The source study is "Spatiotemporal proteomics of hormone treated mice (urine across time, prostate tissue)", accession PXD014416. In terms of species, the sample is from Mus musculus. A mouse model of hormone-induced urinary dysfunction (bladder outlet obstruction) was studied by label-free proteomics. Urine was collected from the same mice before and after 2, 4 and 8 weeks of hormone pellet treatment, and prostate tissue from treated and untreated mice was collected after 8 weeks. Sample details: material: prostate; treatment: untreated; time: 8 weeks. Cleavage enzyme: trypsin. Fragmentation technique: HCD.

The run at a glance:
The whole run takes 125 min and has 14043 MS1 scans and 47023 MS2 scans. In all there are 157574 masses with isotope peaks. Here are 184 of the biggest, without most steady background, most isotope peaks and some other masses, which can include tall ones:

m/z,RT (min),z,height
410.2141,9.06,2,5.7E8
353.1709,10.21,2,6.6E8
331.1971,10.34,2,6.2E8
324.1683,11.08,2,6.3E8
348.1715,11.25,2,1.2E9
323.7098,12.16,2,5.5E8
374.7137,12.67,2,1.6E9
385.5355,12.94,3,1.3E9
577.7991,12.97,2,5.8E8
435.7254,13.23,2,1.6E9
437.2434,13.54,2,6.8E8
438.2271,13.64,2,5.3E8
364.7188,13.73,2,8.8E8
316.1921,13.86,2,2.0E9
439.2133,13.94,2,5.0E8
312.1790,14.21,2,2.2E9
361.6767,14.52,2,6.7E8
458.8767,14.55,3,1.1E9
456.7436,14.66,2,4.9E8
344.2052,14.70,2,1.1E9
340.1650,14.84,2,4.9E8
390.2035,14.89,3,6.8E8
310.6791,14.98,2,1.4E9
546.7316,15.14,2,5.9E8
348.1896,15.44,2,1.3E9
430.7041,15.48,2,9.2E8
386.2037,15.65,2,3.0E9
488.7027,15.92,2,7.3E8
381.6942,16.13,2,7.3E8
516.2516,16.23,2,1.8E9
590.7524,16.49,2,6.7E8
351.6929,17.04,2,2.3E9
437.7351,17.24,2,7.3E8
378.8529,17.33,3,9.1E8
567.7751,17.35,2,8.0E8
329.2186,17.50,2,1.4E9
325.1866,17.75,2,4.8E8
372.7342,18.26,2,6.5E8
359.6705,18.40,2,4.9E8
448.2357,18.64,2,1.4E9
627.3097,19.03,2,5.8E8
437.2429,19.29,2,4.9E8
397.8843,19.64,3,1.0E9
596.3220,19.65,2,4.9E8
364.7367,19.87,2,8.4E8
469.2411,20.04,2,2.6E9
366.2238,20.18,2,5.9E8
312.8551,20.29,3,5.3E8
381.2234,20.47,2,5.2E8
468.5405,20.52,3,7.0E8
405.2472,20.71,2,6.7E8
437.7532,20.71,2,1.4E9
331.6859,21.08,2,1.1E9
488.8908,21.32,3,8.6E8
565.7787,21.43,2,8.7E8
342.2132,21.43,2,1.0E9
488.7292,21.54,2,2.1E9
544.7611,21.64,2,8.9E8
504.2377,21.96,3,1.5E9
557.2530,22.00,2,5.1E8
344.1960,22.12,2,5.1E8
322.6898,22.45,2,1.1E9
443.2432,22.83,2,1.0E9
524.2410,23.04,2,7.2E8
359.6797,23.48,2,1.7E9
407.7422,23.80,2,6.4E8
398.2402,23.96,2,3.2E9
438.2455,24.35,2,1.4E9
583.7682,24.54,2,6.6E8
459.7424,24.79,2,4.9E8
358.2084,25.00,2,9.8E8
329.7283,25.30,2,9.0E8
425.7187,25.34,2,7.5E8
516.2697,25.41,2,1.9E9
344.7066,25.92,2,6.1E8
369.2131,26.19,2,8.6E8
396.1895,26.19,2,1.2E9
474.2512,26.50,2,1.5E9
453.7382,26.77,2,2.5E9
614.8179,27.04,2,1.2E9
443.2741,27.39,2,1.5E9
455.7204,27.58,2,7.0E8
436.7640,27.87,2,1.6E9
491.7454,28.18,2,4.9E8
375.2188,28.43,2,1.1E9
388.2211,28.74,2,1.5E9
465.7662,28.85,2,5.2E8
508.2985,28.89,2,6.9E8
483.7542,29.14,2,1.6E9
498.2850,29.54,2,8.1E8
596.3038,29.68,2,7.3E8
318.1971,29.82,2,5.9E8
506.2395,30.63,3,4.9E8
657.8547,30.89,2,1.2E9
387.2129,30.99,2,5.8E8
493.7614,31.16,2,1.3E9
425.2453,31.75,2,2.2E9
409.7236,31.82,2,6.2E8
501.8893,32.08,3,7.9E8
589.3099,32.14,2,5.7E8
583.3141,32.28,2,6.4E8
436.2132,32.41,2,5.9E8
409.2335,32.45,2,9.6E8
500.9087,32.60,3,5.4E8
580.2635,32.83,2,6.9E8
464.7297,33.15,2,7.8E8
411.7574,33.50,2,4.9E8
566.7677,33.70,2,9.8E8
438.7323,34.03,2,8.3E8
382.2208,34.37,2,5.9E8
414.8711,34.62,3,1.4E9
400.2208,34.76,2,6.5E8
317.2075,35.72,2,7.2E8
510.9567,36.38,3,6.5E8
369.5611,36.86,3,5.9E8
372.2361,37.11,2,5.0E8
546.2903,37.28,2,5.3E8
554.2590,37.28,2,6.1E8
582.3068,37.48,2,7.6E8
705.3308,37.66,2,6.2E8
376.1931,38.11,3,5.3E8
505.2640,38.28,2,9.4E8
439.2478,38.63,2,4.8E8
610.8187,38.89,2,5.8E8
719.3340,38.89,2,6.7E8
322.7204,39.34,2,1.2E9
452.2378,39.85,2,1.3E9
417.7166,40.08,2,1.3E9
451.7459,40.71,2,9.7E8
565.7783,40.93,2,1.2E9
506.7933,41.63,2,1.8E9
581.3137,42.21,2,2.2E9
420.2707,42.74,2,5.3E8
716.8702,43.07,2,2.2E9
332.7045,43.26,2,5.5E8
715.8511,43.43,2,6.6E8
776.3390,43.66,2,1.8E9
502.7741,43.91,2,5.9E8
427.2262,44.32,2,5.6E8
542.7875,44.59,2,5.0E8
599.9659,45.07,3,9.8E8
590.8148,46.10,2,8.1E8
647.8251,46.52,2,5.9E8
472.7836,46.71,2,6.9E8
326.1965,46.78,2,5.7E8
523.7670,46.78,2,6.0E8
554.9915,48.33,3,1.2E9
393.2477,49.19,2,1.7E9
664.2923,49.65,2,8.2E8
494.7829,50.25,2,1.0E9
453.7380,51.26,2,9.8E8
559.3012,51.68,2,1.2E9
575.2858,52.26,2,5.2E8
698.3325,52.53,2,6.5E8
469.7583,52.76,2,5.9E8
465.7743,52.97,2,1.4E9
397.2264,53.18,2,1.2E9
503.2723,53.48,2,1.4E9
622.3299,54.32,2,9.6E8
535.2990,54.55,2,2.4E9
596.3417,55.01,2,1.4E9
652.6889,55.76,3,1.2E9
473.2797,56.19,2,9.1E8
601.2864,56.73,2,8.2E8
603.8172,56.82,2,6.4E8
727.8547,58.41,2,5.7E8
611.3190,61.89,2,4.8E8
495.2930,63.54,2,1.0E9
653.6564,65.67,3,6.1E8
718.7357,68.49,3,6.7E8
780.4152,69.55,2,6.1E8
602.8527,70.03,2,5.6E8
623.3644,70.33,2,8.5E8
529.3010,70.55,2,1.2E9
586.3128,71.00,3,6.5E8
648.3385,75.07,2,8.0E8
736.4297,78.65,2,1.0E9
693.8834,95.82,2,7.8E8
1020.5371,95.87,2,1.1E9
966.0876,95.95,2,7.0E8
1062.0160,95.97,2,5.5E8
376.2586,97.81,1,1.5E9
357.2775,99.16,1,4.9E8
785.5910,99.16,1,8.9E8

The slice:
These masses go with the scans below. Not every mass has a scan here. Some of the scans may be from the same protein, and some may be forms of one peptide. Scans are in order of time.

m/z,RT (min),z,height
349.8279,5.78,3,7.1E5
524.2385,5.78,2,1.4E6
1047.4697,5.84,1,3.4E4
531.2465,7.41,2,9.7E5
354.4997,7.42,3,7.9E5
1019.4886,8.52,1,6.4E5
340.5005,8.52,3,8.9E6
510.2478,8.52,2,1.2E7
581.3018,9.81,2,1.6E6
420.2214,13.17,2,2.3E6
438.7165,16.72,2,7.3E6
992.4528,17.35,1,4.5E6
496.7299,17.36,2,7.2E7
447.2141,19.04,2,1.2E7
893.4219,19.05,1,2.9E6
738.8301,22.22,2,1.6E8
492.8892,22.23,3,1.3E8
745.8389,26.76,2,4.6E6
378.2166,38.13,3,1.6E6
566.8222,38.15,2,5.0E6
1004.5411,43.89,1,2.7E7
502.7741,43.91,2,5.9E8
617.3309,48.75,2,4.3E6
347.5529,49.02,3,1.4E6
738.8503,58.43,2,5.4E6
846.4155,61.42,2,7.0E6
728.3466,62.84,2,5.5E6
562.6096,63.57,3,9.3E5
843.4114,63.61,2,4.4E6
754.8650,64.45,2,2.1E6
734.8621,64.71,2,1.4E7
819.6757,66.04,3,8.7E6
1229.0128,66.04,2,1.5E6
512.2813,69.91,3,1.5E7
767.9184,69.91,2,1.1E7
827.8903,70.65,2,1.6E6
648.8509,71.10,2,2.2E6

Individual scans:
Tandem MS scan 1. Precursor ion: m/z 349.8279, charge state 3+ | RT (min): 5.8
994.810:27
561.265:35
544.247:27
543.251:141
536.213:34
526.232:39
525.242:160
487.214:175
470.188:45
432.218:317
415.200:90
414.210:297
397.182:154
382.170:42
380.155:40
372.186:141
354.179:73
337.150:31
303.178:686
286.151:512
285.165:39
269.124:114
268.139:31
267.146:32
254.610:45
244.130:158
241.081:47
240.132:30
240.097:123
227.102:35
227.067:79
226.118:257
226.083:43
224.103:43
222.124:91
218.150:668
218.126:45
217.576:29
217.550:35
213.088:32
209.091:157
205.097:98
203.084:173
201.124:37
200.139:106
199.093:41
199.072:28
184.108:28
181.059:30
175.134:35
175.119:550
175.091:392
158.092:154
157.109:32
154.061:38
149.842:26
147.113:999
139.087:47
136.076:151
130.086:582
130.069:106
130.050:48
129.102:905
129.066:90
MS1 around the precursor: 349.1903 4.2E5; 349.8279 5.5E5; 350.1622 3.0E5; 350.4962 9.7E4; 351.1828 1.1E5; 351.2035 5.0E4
Best hit: DKQDEEQR [0.99]
Protein: Calreticulin (Calr, P14211)
Marked peaks: 157.11 = y1-H2O | 158.09 = y1-NH3 | 175.12 = y1 | 226.12 = b2-H2O | 227.10 = b2-NH3 | 244.13 = b2 | 285.17 = y2-H2O | 286.15 = y2-NH3 | 303.18 = y2 | 354.18 = b3-H2O | 372.19 = b3 | 414.21 = y3-H2O | 415.20 = y3-NH3 | 432.22 = y3 | 470.19 = b4-NH3 | 487.21 = b4 | 543.25 = y4-H2O | 544.25 = y4-NH3 | 561.27 = y4

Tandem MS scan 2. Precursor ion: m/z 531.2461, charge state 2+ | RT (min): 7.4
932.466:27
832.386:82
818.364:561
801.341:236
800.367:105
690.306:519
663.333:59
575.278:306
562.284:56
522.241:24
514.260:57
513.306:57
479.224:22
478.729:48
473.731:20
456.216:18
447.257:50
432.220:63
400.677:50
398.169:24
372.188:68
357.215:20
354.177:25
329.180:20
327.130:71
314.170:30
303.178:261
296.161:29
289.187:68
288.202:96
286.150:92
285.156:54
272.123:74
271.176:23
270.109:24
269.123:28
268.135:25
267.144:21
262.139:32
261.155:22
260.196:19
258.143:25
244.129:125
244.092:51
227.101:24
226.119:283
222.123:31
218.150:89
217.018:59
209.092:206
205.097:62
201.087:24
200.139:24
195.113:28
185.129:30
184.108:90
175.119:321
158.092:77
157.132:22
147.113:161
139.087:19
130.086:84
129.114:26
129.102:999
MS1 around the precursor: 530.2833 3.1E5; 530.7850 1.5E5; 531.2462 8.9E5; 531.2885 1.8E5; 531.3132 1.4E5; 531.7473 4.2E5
Against scan 1, the neutral mass is about 14.02 Da heavier. Shared peaks include scan 1's b2, b3, y1, y2 and y3. Shifted by that mass: scan 1's y4 to 575.28.
Best hit: DKQDE[Methyl]EQR [0.85]; another sequence or form [0.15]
Protein: Calreticulin (Calr, P14211)
Marked peaks: 129.11 = immonium R | 158.09 = y1-NH3 | 175.12 = y1 | 226.12 = b2-H2O | 227.10 = b2-NH3 | 244.09 = internal QD | 244.13 = b2 | 286.15 = y2-NH3 | 303.18 = y2 | 354.18 = b3-H2O | 372.19 = b3 | 400.68 = y6-H2O++ | 432.22 = y3 | 473.73 = y7++ | 522.24 = precursor-H2O++ | 575.28 = y4 | 690.31 = y5 | 801.34 = y6-NH3 | 818.36 = y6

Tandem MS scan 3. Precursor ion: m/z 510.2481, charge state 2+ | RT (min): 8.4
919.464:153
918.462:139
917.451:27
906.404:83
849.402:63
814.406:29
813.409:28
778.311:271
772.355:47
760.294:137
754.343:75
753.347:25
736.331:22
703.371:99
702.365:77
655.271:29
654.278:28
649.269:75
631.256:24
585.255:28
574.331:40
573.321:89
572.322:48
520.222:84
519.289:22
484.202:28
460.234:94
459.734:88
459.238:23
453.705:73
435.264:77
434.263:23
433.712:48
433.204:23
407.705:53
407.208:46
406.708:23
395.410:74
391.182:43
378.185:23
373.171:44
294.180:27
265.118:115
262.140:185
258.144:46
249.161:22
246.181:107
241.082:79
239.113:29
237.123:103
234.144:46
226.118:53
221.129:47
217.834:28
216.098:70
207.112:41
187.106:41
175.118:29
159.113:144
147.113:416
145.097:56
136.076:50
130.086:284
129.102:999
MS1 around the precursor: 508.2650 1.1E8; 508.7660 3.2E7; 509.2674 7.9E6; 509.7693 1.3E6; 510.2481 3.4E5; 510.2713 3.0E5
Best hit: LKEEEEDK [0.99]
Protein: Calreticulin (Calr, P14211)
Marked peaks: 129.10 = y1-H2O | 130.09 = y1-NH3 | 147.11 = y1 | 262.14 = y2 | 373.17 = y3-H2O | 391.18 = y3 | 453.71 = y7++ | 520.22 = y4 | 631.26 = y5-H2O | 649.27 = y5 | 760.29 = y6-H2O | 778.31 = y6 | 906.40 = y7

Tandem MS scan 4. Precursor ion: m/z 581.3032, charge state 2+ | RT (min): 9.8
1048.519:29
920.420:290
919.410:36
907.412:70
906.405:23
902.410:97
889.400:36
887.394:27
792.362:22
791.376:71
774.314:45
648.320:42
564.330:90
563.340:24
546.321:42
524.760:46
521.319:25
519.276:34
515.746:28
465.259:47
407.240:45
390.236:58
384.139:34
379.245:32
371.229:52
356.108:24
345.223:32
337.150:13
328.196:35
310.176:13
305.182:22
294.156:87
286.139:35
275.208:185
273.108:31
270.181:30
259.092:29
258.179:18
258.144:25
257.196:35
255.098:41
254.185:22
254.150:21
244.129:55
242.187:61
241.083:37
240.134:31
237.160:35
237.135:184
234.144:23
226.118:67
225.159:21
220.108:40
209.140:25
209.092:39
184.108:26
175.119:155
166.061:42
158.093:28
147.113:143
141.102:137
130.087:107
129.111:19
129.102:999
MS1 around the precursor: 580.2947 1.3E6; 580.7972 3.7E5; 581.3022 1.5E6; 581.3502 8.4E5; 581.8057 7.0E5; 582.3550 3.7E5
Relative to scan 3, the neutral mass is about 142.11 Da heavier. Shared peaks include scan 3's y1. Moved by the same mass, divided by the ion's charge: that scan's y5 to 791.38 (y6 here), y6 to 920.42 (y7 here), y7 to 1048.52 (y8 here), y7++ to 524.76 (y8++ here).
Best hit: LKEE[Methyl]EEDKK [0.85]; another sequence or form [0.15]
Protein: Calreticulin (Calr, P14211)
Marked peaks: 129.10 = y1-H2O | 130.09 = y1-NH3 | 147.11 = y1 | 225.16 = b2-NH3 | 242.19 = b2 | 257.20 = y2-H2O | 258.18 = y2-NH3 | 275.21 = y2 | 371.23 = b3 | 390.24 = y3 | 519.28 = y4 | 524.76 = y8++ | 648.32 = y5 | 791.38 = y6 | 887.39 = b7 | 902.41 = y7-H2O | 920.42 = y7 | 1048.52 = y8

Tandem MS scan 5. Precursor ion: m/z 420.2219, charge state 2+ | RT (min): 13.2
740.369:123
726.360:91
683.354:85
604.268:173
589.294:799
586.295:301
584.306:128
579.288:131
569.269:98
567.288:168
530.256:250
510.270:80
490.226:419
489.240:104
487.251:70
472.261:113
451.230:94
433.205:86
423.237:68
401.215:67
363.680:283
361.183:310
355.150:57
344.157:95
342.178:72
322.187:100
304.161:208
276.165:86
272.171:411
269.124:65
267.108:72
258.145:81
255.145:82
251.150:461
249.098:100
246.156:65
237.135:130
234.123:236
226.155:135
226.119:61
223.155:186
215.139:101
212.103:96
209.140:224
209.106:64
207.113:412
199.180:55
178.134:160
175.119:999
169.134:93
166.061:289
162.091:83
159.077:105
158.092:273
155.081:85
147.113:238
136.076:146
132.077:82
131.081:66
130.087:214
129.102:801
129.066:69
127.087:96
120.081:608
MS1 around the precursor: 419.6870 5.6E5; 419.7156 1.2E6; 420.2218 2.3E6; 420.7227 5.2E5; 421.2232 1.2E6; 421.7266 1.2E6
Best hit: LHVEGER [0.99]
Protein: Laminin subunit beta-1 (Lamb1, P02469)
Marked peaks: 158.09 = y1-NH3 | 175.12 = y1 | 223.16 = a2 | 251.15 = b2 | 304.16 = y2 | 344.16 = y3-NH3 | 361.18 = y3 | 363.68 = y6++ | 490.23 = y4 | 589.29 = y5 | 726.36 = y6

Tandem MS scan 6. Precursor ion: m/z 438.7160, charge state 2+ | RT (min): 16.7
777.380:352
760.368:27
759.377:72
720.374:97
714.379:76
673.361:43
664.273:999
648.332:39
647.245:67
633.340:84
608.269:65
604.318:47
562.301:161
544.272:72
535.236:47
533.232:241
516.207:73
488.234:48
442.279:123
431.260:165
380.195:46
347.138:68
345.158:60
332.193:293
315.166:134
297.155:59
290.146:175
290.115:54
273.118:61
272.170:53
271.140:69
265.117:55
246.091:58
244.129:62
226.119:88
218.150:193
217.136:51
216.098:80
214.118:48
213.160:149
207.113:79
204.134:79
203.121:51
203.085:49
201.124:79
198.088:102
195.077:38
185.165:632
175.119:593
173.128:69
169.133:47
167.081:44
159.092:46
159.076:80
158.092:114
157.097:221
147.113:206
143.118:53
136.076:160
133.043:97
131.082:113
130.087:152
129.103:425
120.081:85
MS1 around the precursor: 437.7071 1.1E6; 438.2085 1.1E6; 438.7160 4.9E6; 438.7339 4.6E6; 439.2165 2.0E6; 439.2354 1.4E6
Best hit: VIMNEDR [0.98]
Protein: Coagulation factor XIII A chain (F13a1, Q8BH61)
Marked peaks: 158.09 = y1-NH3 | 175.12 = y1 | 185.17 = a2 | 213.16 = b2 | 273.12 = y2-NH3 | 290.15 = y2 | 516.21 = y4-NH3 | 533.23 = y4 | 647.25 = y5-NH3 | 664.27 = y5
Likely interfering peptide: VGSAMVNAK, charge 2, m/z 438.73; its peaks: 147.11 = y1 | 157.10 = b2 | 218.15 = y2 | 244.13 = b3 | 315.17 = b4 | 332.19 = y3 | 431.26 = y4 | 562.30 = y5 | 633.34 = y6 | 720.37 = y7

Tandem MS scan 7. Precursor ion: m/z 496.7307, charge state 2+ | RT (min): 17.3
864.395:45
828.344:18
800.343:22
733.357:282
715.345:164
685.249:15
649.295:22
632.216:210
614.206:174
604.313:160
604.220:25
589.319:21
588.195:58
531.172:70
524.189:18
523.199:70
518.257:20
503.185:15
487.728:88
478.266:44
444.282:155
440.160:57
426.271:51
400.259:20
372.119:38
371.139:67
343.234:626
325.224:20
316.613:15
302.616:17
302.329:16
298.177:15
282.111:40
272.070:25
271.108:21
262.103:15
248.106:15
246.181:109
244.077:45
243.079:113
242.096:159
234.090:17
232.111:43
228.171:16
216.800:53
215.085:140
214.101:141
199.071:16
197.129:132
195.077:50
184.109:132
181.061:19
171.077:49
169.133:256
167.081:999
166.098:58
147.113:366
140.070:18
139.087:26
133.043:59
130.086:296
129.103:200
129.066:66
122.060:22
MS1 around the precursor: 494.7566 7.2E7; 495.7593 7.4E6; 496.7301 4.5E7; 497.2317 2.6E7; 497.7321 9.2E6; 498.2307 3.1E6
Best hit: QMEC[Carbamidomethyl]TPVK [0.99]
Protein: Protein-glutamine gamma-glutamyltransferase 4 (Tgm4, Q8BZH1)
Marked peaks: 129.10 = y1-H2O | 130.09 = y1-NH3 | 133.04 = immonium C(cam) | 147.11 = y1 | 169.13 = internal PV-CO | 197.13 = internal PV | 228.17 = y2-H2O | 232.11 = a2 | 242.10 = b2-H2O | 243.08 = b2-NH3 | 246.18 = y2 | 298.18 = internal TPV | 325.22 = y3-H2O | 343.23 = y3 | 371.14 = b3-H2O | 372.12 = b3-NH3 | 426.27 = y4-H2O | 444.28 = y4 | 487.73 = precursor-H2O++ | 531.17 = b4-H2O | 604.31 = y5 | 632.22 = b5-H2O | 715.35 = y6-H2O | 733.36 = y6 | 828.34 = b7-H2O | 864.40 = y7

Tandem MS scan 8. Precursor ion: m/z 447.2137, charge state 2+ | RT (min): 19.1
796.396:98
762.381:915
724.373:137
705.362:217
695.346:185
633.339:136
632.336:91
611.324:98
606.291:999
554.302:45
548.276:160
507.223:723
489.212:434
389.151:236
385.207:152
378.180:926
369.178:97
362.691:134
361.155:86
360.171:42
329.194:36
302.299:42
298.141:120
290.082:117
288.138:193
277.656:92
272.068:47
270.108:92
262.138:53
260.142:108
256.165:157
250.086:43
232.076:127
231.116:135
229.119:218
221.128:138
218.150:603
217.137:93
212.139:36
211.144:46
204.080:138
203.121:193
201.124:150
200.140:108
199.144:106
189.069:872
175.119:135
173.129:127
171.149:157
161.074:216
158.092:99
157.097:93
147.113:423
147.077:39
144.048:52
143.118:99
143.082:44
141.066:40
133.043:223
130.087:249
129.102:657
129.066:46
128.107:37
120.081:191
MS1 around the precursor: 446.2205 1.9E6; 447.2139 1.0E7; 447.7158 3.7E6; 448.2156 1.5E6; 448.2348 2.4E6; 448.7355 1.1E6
Best hit: MGVVEC[Carbamidomethyl]AK [0.99]
Protein: Proliferation-associated protein 2G4 (Pa2g4, P50580)
Marked peaks: 129.10 = y1-H2O | 130.09 = y1-NH3 | 133.04 = immonium C(cam) | 147.11 = y1 | 157.10 = internal GV | 161.07 = a2 | 171.15 = internal VV-CO | 189.07 = b2 | 199.14 = internal VV | 200.14 = y2-H2O | 201.12 = y2-NH3 | 204.08 = internal C[Carbamidomethyl]A-CO | 218.15 = y2 | 229.12 = internal VE | 232.08 = internal C[Carbamidomethyl]A | 256.17 = internal GVV | 260.14 = a3 | 272.07 = internal EC[Carbamidomethyl]-H2O | 288.14 = b3 | 290.08 = internal EC[Carbamidomethyl] | 360.17 = y3-H2O | 361.16 = y3-NH3 | 378.18 = y3 | 385.21 = internal GVVE | 389.15 = internal VEC[Carbamidomethyl] | 489.21 = y4-H2O | 507.22 = y4 | 606.29 = y5 | 705.36 = y6 | 762.38 = y7

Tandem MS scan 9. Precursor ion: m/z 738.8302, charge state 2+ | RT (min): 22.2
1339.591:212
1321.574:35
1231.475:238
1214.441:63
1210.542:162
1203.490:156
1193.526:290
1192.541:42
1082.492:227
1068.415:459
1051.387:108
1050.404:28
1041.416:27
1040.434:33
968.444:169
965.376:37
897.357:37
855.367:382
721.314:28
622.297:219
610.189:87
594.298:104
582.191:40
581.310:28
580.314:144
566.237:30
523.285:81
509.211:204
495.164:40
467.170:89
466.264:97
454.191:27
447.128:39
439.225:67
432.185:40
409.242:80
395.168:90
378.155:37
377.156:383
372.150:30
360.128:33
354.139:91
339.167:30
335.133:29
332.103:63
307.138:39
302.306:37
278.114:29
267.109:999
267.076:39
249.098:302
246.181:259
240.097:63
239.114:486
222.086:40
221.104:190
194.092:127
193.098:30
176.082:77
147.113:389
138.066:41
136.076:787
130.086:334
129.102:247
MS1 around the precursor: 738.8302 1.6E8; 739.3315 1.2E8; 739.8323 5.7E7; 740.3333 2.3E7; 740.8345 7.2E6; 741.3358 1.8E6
Best hit: HEQNIDC[Carbamidomethyl]GGGYVK [0.99]
Protein: Calreticulin (Calr, P14211)
Marked peaks: 129.10 = y1-H2O | 130.09 = y1-NH3 | 136.08 = immonium Y | 147.11 = y1 | 239.11 = a2 | 246.18 = y2 | 249.10 = b2-H2O | 267.11 = b2 | 278.11 = internal GGY | 332.10 = internal C[Carbamidomethyl]GGG | 335.13 = internal GGGY | 354.14 = internal EQN-H2O | 372.15 = internal EQN | 377.16 = b3-H2O | 395.17 = b3 | 409.24 = y3 | 466.26 = y4 | 509.21 = b4 | 523.29 = y5 | 580.31 = y6 | 594.30 = a5 | 622.30 = b5 | 855.37 = y8 | 897.36 = b7 | 968.44 = y9 | 1050.40 = b10-H2O | 1051.39 = b10-NH3 | 1068.42 = b10 | 1082.49 = y10 | 1192.54 = y11-H2O | 1193.53 = y11-NH3 | 1203.49 = a11 | 1210.54 = y11 | 1214.44 = b11-NH3 | 1231.48 = b11 | 1321.57 = y12-H2O | 1339.59 = y12

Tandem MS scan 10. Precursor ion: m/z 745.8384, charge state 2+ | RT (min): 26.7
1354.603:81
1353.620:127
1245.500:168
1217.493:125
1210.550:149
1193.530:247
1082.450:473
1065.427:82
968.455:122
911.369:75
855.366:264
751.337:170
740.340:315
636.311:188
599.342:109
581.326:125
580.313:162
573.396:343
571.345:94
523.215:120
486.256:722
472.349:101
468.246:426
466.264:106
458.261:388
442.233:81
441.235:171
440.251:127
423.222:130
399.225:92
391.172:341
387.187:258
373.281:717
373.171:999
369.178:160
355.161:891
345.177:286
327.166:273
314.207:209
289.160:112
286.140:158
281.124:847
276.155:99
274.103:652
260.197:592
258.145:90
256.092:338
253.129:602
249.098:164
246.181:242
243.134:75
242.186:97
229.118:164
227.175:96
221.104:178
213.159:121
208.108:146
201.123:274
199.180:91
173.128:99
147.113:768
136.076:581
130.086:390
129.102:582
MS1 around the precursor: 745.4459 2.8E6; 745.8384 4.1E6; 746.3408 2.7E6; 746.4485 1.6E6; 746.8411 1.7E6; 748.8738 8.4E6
Compared with scan 9, this peptide measures about 14.02 Da heavier. The peaks in common include scan 9's y1, y2, y4, y6, y8, y9 and y11. Moved by the same mass: scan 9's b2 to 281.12, b5 to 636.31, b7 to 911.37, b11 to 1245.50, y12 to 1353.62.
Best hit: HE[Methyl]QNIDC[Carbamidomethyl]GGGYVK [0.90]
Protein: Calreticulin (Calr, P14211)
Marked peaks: 129.10 = y1-H2O | 130.09 = y1-NH3 | 136.08 = immonium Y | 147.11 = y1 | 246.18 = y2 | 253.13 = a2 | 281.12 = b2 | 391.17 = b3-H2O | 466.26 = y4 | 580.31 = y6 | 636.31 = b5 | 740.34 = y7 | 751.34 = b6 | 855.37 = y8 | 911.37 = b7 | 968.46 = y9 | 1193.53 = y11-NH3 | 1210.55 = y11 | 1217.49 = a11 | 1245.50 = b11 | 1353.62 = y12

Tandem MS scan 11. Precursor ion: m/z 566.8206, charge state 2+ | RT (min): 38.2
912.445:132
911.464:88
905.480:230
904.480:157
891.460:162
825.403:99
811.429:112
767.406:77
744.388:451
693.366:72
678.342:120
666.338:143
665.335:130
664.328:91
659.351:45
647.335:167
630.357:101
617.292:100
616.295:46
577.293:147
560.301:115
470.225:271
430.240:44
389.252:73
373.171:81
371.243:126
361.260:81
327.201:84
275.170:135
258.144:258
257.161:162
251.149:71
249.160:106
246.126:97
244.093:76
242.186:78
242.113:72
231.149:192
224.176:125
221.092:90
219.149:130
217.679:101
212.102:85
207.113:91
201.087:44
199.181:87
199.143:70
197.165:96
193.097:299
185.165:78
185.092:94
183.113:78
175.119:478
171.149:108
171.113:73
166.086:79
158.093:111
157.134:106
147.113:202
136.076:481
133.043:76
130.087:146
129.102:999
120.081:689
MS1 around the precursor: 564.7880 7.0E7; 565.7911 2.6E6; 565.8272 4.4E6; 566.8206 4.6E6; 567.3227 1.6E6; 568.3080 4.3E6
Best hit: KLFPSGLDQK [0.99]
Protein: Calreticulin (Calr, P14211)
Marked peaks: 120.08 = immonium F | 129.10 = y1-H2O | 130.09 = y1-NH3 | 147.11 = y1 | 224.18 = b2-H2O | 242.11 = internal PSG | 242.19 = b2 | 257.16 = y2-H2O | 258.14 = y2-NH3 | 275.17 = y2 | 361.26 = a3 | 371.24 = b3-H2O | 373.17 = y3-NH3 | 389.25 = b3 | 470.23 = internal PSGLD | 560.30 = y5 | 630.36 = b6 | 647.34 = y6 | 744.39 = y7 | 891.46 = y8

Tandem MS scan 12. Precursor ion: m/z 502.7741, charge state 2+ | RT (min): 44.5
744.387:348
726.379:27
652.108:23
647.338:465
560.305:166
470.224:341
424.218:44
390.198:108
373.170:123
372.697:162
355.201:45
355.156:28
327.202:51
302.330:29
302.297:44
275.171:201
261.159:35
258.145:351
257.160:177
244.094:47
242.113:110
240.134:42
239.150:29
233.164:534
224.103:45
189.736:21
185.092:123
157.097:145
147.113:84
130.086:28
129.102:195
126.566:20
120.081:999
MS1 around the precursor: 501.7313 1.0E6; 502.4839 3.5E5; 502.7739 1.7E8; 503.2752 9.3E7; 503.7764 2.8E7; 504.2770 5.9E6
Relative to scan 11, this peptide measures about 128.09 Da lighter. The peaks in common include that scan's y1, y2, y5, y6 and y7. Moved by the same mass: scan 11's b3 to 261.16 (b2 here).
Best hit: LFPSGLDQK [0.99]
Protein: Calreticulin (Calr, P14211)
Marked peaks: 120.08 = immonium F | 129.10 = y1-H2O | 130.09 = y1-NH3 | 147.11 = y1 | 157.10 = internal PS-CO | 185.09 = internal PS | 224.10 = internal PSG-H2O | 233.16 = a2 | 242.11 = internal PSG | 244.09 = internal DQ | 257.16 = y2-H2O | 258.15 = y2-NH3 | 261.16 = b2 | 275.17 = y2 | 372.70 = y7++ | 373.17 = y3-NH3 | 390.20 = y3 | 470.22 = internal PSGLD | 560.31 = y5 | 647.34 = y6 | 726.38 = y7-H2O | 744.39 = y7

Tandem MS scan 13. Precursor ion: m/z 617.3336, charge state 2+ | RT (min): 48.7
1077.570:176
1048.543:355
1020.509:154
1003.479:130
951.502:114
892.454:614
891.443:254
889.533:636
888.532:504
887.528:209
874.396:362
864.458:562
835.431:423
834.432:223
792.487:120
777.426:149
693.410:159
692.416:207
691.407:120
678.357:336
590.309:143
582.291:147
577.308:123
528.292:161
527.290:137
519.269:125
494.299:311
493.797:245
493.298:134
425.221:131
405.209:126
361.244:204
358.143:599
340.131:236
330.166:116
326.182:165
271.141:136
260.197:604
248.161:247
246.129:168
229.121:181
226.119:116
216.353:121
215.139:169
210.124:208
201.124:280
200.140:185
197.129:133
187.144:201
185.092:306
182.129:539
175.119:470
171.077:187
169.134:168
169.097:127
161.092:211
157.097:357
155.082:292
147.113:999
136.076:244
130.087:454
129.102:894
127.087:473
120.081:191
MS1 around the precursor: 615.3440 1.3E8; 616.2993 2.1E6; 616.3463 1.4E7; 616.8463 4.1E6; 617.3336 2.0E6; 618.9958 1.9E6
Best hit: GVGGVSVTSFPAR [0.99]
Protein: NIF3-like protein 1 (Nif3l1, Q9EQ80)
Marked peaks: 120.08 = immonium F | 129.10 = a2 | 157.10 = b2 | 175.12 = y1 | 271.14 = b4 | 326.18 = y3-NH3 | 577.31 = y5 | 678.36 = y6 | 777.43 = y7 | 864.46 = y8 | 1077.57 = y11

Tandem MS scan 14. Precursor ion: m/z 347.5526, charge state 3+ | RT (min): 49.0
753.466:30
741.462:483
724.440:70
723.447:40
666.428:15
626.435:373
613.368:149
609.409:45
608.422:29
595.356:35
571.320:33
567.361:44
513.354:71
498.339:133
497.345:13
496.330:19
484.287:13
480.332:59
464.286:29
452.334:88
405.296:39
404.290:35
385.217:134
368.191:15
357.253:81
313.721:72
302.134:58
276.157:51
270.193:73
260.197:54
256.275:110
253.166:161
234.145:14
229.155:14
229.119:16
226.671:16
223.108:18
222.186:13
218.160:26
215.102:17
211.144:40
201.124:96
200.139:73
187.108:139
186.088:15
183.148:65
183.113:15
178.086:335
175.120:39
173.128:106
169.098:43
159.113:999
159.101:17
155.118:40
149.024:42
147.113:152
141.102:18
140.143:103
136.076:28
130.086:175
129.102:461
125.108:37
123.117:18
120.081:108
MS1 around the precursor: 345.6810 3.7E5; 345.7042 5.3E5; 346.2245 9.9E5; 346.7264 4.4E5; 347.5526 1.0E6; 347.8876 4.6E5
Best hit: LSVDLRPLK [0.99]
Protein: Myosin-binding protein C, slow-type (Mybpc1, A0A571BEN1)
Marked peaks: 129.10 = y1-H2O | 130.09 = y1-NH3 | 147.11 = y1 | 173.13 = a2 | 183.11 = b2-H2O | 201.12 = b2 | 260.20 = y2 | 302.13 = internal SVD | 313.72 = y5++ | 357.25 = y3 | 385.22 = internal DLR | 464.29 = y8++ | 480.33 = internal LRPL | 484.29 = internal VDLR | 496.33 = y4-NH3 | 513.35 = y4 | 609.41 = y5-NH3 | 626.44 = y5 | 723.45 = y6-H2O | 724.44 = y6-NH3 | 741.46 = y6

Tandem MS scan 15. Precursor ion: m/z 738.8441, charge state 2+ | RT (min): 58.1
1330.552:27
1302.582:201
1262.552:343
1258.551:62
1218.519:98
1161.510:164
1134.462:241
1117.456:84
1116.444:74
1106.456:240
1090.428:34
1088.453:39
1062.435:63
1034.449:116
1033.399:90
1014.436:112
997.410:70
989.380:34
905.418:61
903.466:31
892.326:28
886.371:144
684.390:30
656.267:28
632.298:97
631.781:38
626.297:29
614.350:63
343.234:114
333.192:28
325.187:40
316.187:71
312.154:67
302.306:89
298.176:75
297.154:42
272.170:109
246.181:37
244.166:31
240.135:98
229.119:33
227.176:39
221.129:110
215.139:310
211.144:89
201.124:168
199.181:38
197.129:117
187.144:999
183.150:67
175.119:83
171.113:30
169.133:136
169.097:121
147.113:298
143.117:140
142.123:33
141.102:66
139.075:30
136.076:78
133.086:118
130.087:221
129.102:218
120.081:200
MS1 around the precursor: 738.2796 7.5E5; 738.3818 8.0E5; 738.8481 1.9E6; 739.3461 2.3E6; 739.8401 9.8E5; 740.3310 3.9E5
Compared with scan 7, this peptide measures about 484.23 Da heavier. Shared peaks include that scan's y1, y2 and y3.
Best hit: TITFQMEC[Carbamidomethyl]TPVK + a sodium ion in place of a proton (+21.982 Da) (site open) [0.90]
Protein: Protein-glutamine gamma-glutamyltransferase 4 (Tgm4, Q8BZH1)
Marked peaks: 120.08 = immonium F | 129.10 = y1-H2O | 130.09 = y1-NH3 | 147.11 = y1 | 187.14 = a2 | 197.13 = b2-H2O | 215.14 = b2 | 246.18 = y2 | 298.18 = b3-H2O | 316.19 = b3 | 343.23 = y3 | 631.78 = y10++ | 886.37 = y7 | 997.41 = y8-NH3 | 1014.44 = y8 | 1106.46 = a9 | 1116.44 = b9-H2O | 1117.46 = b9-H2O iso1 | 1134.46 = b9 | 1161.51 = y9 | 1262.55 = y10

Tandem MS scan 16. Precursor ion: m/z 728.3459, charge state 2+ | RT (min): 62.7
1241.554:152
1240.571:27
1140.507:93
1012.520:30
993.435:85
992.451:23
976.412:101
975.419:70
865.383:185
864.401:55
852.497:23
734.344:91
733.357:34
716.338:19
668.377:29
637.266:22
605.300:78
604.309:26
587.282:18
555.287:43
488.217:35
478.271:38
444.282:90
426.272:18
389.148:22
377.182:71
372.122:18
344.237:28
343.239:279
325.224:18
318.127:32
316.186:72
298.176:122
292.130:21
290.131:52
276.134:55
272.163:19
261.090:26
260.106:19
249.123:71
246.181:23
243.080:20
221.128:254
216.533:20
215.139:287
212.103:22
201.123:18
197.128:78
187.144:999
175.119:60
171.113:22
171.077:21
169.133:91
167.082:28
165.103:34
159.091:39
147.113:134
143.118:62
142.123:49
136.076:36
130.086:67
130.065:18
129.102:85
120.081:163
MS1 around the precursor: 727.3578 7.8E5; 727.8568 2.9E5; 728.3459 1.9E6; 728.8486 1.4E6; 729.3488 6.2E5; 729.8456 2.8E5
Best hit: TITFQ[Deamidated]MEC[Carbamidomethyl]TPVK [0.45]; another sequence or form [0.55]
Protein: Protein-glutamine gamma-glutamyltransferase 4 (Tgm4, Q8BZH1), if the peptide is right
Marked peaks: 120.08 = immonium F | 129.10 = y1-H2O | 130.09 = y1-NH3 | 147.11 = y1 | 187.14 = a2 | 197.13 = b2-H2O | 215.14 = b2 | 221.13 = internal TF-CO | 246.18 = y2 | 249.12 = internal TF | 261.09 = internal Q[Deamidated]M | 298.18 = b3-H2O | 316.19 = b3 | 325.22 = y3-H2O | 426.27 = y4-H2O | 444.28 = y4 | 488.22 = y8-H2O++ | 587.28 = y5-NH3 | 604.31 = y5 | 733.36 = y6 | 864.40 = y7 | 975.42 = y8-H2O | 976.41 = y8-NH3 | 993.44 = y8 | 1140.51 = y9 | 1241.55 = y10

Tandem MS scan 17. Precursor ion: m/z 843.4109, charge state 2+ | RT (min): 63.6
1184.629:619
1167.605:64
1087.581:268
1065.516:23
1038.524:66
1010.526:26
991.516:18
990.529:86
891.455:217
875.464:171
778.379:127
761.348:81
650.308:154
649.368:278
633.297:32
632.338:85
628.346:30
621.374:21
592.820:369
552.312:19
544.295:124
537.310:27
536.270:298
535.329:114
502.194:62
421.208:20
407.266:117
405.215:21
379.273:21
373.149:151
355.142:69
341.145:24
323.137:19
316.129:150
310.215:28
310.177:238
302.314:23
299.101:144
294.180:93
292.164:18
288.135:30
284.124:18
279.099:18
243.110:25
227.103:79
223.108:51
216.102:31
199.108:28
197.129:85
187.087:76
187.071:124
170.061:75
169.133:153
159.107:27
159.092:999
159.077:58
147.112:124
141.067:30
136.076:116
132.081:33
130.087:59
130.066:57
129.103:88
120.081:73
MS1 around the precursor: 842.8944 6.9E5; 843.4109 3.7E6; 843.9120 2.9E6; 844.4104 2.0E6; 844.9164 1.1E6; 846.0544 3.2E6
Best hit: GEWEPPVIQNPEYK [0.99]
Protein: Calreticulin (Calr, P14211)
Marked peaks: 129.10 = y1-H2O | 130.09 = y1-NH3 | 136.08 = immonium Y | 147.11 = y1 | 159.08 = a2 | 159.09 = immonium W | 169.13 = internal PV-CO | 187.07 = b2 | 197.13 = internal PV | 199.11 = internal EP-CO | 227.10 = internal EP | 243.11 = internal QN | 288.14 = internal EW-CO | 292.16 = y2-H2O | 294.18 = internal PPV | 310.18 = y2 | 310.22 = internal PVI | 316.13 = internal EW | 323.14 = internal NPE-H2O | 341.15 = internal NPE | 355.14 = b3-H2O | 373.15 = b3 | 407.27 = internal PPVI | 421.21 = y3-H2O | 502.19 = b4 | 536.27 = y4 | 544.30 = y9++ | 552.31 = internal PVIQN | 592.82 = y10++ | 633.30 = y5-NH3 | 649.37 = internal PPVIQN | 650.31 = y5 | 761.35 = y6-NH3 | 778.38 = y6 | 891.46 = y7 | 990.53 = y8 | 1087.58 = y9 | 1167.61 = y10-NH3 | 1184.63 = y10

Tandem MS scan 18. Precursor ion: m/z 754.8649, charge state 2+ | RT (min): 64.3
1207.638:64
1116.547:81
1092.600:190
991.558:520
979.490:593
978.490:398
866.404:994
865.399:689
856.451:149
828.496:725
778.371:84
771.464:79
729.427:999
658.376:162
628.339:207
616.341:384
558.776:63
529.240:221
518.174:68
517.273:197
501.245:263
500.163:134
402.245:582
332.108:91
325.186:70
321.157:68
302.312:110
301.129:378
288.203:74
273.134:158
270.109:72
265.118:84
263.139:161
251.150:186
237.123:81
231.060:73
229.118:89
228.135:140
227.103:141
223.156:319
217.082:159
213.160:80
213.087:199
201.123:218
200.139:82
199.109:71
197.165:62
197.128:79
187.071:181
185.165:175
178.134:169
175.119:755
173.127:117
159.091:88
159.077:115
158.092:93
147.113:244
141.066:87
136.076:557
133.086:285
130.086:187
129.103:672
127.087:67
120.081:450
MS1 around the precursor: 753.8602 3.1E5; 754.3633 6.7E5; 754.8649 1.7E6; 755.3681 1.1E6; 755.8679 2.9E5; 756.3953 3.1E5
Best hit: ADDDTYVIVDNLR [0.99]
Protein: Glycoprotein-N-acetylgalactosamine 3-beta-galactosyltransferase 1 (C1galt1, Q9JJ06)
Marked peaks: 136.08 = immonium Y | 158.09 = y1-NH3 | 159.08 = a2 | 175.12 = y1 | 187.07 = b2 | 288.20 = y2 | 332.11 = internal DDT | 402.25 = y3 | 500.16 = b5-H2O | 517.27 = y4 | 518.17 = b5 | 616.34 = y5 | 729.43 = y6 | 828.50 = y7 | 991.56 = y8 | 1092.60 = y9 | 1207.64 = y10

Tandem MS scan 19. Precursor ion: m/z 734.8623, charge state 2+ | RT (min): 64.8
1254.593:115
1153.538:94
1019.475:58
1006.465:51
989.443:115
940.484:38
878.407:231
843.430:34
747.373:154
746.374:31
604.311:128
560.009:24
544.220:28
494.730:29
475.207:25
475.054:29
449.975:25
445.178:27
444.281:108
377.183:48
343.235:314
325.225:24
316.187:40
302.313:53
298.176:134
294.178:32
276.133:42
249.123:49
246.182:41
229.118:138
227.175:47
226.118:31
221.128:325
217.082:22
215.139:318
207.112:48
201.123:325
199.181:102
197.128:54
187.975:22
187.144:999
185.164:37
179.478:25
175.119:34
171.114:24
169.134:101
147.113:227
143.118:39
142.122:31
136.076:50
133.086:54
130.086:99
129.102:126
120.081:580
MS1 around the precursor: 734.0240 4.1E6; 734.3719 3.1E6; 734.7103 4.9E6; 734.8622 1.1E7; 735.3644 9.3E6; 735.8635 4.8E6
Compared with scan 15, the neutral mass is about 7.96 Da lighter. Recurring here: that scan's b2, b3, y1, y2 and y3. Moved by the same mass: scan 15's y7 to 878.41, y8 to 1006.47, y9 to 1153.54, y10 to 1254.59.
Best hit: TITFQME[Methyl]C[Carbamidomethyl]TPVK [0.90]
Protein: Protein-glutamine gamma-glutamyltransferase 4 (Tgm4, Q8BZH1)
Marked peaks: 120.08 = immonium F | 129.10 = y1-H2O | 130.09 = y1-NH3 | 147.11 = y1 | 187.14 = a2 | 197.13 = b2-H2O | 215.14 = b2 | 221.13 = internal TF-CO | 246.18 = y2 | 249.12 = internal TF | 276.13 = internal FQ | 298.18 = b3-H2O | 316.19 = b3 | 325.23 = y3-H2O | 343.24 = y3 | 377.18 = internal TFQ | 444.28 = y4 | 494.73 = y8-H2O++ | 604.31 = y5 | 747.37 = y6 | 878.41 = y7 | 989.44 = y8-NH3 | 1006.47 = y8 | 1153.54 = y9 | 1254.59 = y10

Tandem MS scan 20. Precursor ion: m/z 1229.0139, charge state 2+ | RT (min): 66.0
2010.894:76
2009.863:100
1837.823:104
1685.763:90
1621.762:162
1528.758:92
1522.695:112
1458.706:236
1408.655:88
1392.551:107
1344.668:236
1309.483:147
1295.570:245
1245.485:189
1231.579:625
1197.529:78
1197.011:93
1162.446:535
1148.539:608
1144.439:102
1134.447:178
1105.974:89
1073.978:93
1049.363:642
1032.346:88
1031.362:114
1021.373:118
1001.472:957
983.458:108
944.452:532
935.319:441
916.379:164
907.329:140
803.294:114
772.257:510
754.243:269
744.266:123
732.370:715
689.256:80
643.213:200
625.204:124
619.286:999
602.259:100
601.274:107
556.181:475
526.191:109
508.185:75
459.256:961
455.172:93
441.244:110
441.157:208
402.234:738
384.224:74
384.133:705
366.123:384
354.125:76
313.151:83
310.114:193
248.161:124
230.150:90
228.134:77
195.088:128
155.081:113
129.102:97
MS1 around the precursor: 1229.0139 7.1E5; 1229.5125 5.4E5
Best hit: DMHGDSEYNIM[Oxidation]FGPDIC[Carbamidomethyl]GPGTK [0.99]
Protein: Calreticulin (Calr, P14211)
Marked peaks: 129.10 = y1-H2O | 155.08 = internal GP | 195.09 = internal HG | 228.13 = internal NI | 230.15 = y2-H2O | 248.16 = y2 | 310.11 = internal HGD | 313.15 = internal GPGT | 366.12 = b3-H2O | 384.13 = b3 | 384.22 = y4-H2O | 402.23 = y4 | 441.16 = b4 | 441.24 = y5-H2O | 459.26 = y5 | 556.18 = b5 | 601.27 = y6-H2O | 602.26 = y6-NH3 | 619.29 = y6 | 625.20 = b6-H2O | 643.21 = b6 | 732.37 = y7 | 744.27 = a7 | 754.24 = b7-H2O | 772.26 = b7 | 907.33 = a8 | 935.32 = b8 | 944.45 = y9 | 983.46 = y10-H2O | 1001.47 = y10 | 1021.37 = a9 | 1049.36 = b9 | 1073.98 = y20-CH4SO++ | 1105.97 = y20++ | 1134.45 = a10 | 1144.44 = b10-H2O | 1148.54 = y11 | 1162.45 = b10 | 1197.01 = precursor-CH4SO++ | 1231.58 = y12-CH4SO | 1245.49 = b11-CH4SO | 1295.57 = y12 | 1309.48 = b11 | 1344.67 = y13-CH4SO | 1392.55 = b12-CH4SO | 1408.66 = y13 | 1458.71 = y14-CH4SO | 1522.70 = y14 | 1621.76 = y15-CH4SO | 1685.76 = y15

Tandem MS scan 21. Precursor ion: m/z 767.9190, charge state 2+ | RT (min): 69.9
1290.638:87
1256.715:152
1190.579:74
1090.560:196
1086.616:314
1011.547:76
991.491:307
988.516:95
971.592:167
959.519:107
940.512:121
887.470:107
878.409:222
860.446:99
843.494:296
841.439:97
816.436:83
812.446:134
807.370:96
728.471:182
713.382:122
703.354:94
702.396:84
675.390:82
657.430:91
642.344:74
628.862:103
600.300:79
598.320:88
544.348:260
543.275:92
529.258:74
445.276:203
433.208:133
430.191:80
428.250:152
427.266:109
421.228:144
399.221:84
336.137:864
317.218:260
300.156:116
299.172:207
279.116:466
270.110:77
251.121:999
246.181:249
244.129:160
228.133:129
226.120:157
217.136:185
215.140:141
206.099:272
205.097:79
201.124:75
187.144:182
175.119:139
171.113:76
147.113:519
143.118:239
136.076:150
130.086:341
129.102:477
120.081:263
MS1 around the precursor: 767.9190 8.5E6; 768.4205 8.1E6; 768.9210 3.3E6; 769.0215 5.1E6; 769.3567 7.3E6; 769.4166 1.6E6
Best hit: MFGIDKDAIVQAVK [0.99]
Protein: Transketolase (Tkt, P40142)
Marked peaks: 120.08 = immonium F | 129.10 = y1-H2O | 130.09 = y1-NH3 | 143.12 = internal GI-CO | 147.11 = y1 | 171.11 = internal GI | 205.10 = internal FG | 228.13 = internal VQ | 244.13 = internal DK | 246.18 = y2 | 251.12 = a2 | 279.12 = b2 | 299.17 = internal VQA | 300.16 = internal DAI | 317.22 = y3 | 336.14 = b3 | 399.22 = internal DAIV | 427.27 = y4-H2O | 428.25 = y4-NH3 | 430.19 = internal DKDA | 433.21 = internal FGID | 445.28 = y4 | 544.35 = y5 | 628.86 = y12++ | 657.43 = y6 | 702.40 = y13++ | 728.47 = y7 | 807.37 = b7 | 843.49 = y8 | 878.41 = b8 | 971.59 = y9 | 991.49 = b9 | 1086.62 = y10 | 1090.56 = b10 | 1256.72 = y12

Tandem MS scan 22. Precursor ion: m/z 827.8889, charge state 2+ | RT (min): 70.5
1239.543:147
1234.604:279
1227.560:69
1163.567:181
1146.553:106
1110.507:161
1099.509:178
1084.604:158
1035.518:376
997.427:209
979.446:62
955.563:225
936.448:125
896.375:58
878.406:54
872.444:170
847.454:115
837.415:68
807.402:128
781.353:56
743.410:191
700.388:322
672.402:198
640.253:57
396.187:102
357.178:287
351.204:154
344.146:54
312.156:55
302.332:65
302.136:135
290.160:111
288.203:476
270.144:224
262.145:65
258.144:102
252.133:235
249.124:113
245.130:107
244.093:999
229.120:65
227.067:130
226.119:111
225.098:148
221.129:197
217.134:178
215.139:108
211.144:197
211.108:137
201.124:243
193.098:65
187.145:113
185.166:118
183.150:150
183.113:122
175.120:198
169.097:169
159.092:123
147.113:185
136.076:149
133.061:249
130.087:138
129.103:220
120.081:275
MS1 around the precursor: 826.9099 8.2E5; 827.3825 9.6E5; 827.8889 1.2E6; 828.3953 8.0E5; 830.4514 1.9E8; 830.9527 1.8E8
Best hit: DQLAQYESGLM[Oxidation]DLR [0.99]
Protein: Laminin subunit alpha-5 (Lama5, Q61001)
Marked peaks: 136.08 = immonium Y | 175.12 = y1 | 227.07 = b2-NH3 | 244.09 = b2 | 258.14 = internal SGL | 288.20 = y2 | 357.18 = b3 | 807.40 = y7 | 872.44 = y8-CH4SO | 936.45 = y8 | 1035.52 = y9-CH4SO | 1099.51 = y9 | 1163.57 = y10-CH4SO | 1227.56 = y10 | 1234.60 = y11-CH4SO

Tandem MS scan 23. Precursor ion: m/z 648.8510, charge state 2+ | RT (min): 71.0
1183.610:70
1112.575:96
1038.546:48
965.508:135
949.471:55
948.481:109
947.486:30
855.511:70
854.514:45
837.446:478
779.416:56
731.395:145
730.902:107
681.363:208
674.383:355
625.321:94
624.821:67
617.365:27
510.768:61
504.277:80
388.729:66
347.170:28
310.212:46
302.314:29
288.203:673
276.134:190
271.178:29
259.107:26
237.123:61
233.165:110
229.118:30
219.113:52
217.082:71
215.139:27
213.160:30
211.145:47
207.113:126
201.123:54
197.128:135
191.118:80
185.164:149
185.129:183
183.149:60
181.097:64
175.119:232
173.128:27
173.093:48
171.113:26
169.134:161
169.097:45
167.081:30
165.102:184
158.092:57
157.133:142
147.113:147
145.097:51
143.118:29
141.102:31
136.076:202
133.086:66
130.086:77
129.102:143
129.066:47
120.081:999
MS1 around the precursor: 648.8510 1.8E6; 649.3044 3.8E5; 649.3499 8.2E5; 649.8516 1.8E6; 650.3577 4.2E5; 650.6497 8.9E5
Best hit: IAFQYGITDLR [0.99]
Protein: Myosin-binding protein C, slow-type (Mybpc1, A0A571BEN1)
Marked peaks: 120.08 = immonium F | 136.08 = immonium Y | 143.12 = internal GI-CO | 157.13 = a2 | 158.09 = y1-NH3 | 171.11 = internal GI | 175.12 = y1 | 185.13 = b2 | 191.12 = internal AF-CO | 197.13 = internal IT-H2O | 201.12 = internal DL-CO | 215.14 = internal IT | 217.08 = internal TD | 219.11 = internal AF | 229.12 = internal DL | 271.18 = y2-NH3 | 276.13 = internal FQ | 288.20 = y2 | 347.17 = internal AFQ | 504.28 = y4 | 617.37 = y5 | 674.38 = y6 | 837.45 = y7 | 947.49 = y8-H2O | 948.48 = y8-NH3 | 965.51 = y8 | 1112.58 = y9 | 1183.61 = y10

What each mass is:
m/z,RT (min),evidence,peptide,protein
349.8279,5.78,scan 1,DKQDEEQR,Calr
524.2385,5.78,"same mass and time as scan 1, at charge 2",DKQDEEQR,Calr
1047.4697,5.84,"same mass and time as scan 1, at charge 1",DKQDEEQR,Calr
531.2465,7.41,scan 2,DKQDE[Methyl]EQR,Calr
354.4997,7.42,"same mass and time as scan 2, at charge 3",DKQDE[Methyl]EQR,Calr
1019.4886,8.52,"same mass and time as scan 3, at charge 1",LKEEEEDK,Calr
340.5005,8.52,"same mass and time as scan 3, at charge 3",LKEEEEDK,Calr
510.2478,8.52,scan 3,LKEEEEDK,Calr
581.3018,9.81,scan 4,LKEE[Methyl]EEDKK,Calr
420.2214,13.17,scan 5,LHVEGER,Lamb1
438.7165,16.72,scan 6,VIMNEDR,F13a1
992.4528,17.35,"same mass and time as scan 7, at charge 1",QMEC[Carbamidomethyl]TPVK,Tgm4
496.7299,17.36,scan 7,QMEC[Carbamidomethyl]TPVK,Tgm4
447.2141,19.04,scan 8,MGVVEC[Carbamidomethyl]AK,Pa2g4
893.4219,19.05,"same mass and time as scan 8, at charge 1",MGVVEC[Carbamidomethyl]AK,Pa2g4
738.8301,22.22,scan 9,HEQNIDC[Carbamidomethyl]GGGYVK,Calr
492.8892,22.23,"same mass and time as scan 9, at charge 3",HEQNIDC[Carbamidomethyl]GGGYVK,Calr
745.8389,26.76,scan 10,HE[Methyl]QNIDC[Carbamidomethyl]GGGYVK,Calr
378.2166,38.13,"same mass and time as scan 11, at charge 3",KLFPSGLDQK,Calr
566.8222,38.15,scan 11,KLFPSGLDQK,Calr
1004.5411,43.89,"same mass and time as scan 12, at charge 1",LFPSGLDQK,Calr
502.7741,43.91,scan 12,LFPSGLDQK,Calr
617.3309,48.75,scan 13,GVGGVSVTSFPAR,Nif3l1
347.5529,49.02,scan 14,LSVDLRPLK,Mybpc1
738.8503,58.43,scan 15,TITFQMEC[Carbamidomethyl]TPVK with a sodium ion in place of a proton (+21.982 Da); the site is not settled,Tgm4
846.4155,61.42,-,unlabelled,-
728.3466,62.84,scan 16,TITFQ[Deamidated]MEC[Carbamidomethyl]TPVK (only a guess),"Tgm4, if the peptide is right"
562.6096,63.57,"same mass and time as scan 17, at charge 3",GEWEPPVIQNPEYK,Calr
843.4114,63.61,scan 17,GEWEPPVIQNPEYK,Calr
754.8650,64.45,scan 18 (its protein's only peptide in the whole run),ADDDTYVIVDNLR,C1galt1 (rests on one peptide)
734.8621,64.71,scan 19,TITFQME[Methyl]C[Carbamidomethyl]TPVK,Tgm4
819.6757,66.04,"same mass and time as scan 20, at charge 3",DMHGDSEYNIM[Oxidation]FGPDIC[Carbamidomethyl]GPGTK,Calr
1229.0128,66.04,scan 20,DMHGDSEYNIM[Oxidation]FGPDIC[Carbamidomethyl]GPGTK,Calr
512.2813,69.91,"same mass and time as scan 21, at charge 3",MFGIDKDAIVQAVK,Tkt
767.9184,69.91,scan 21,MFGIDKDAIVQAVK,Tkt
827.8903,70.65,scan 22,DQLAQYESGLM[Oxidation]DLR,Lama5
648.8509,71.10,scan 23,IAFQYGITDLR,Mybpc1

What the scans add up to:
- Scans 1, 2, 3, 4, 9, 10, 11, 12, 17 and 20: 8 peptides of Calreticulin (Calr, P14211). These scans cover residues 99-142, 259-272 and 359-375 of its 416 residues.
- Scans 7, 15 and 19: 2 peptides of Protein-glutamine gamma-glutamyltransferase 4 (Tgm4, Q8BZH1). These scans cover residues 631-642 of its 670 residues. Scan 16 may belong here too.
- Scans 14 and 23: 2 peptides of Myosin-binding protein C, slow-type (Mybpc1, A0A571BEN1). These scans cover residues 212-222 and 413-421 of its 1139 residues.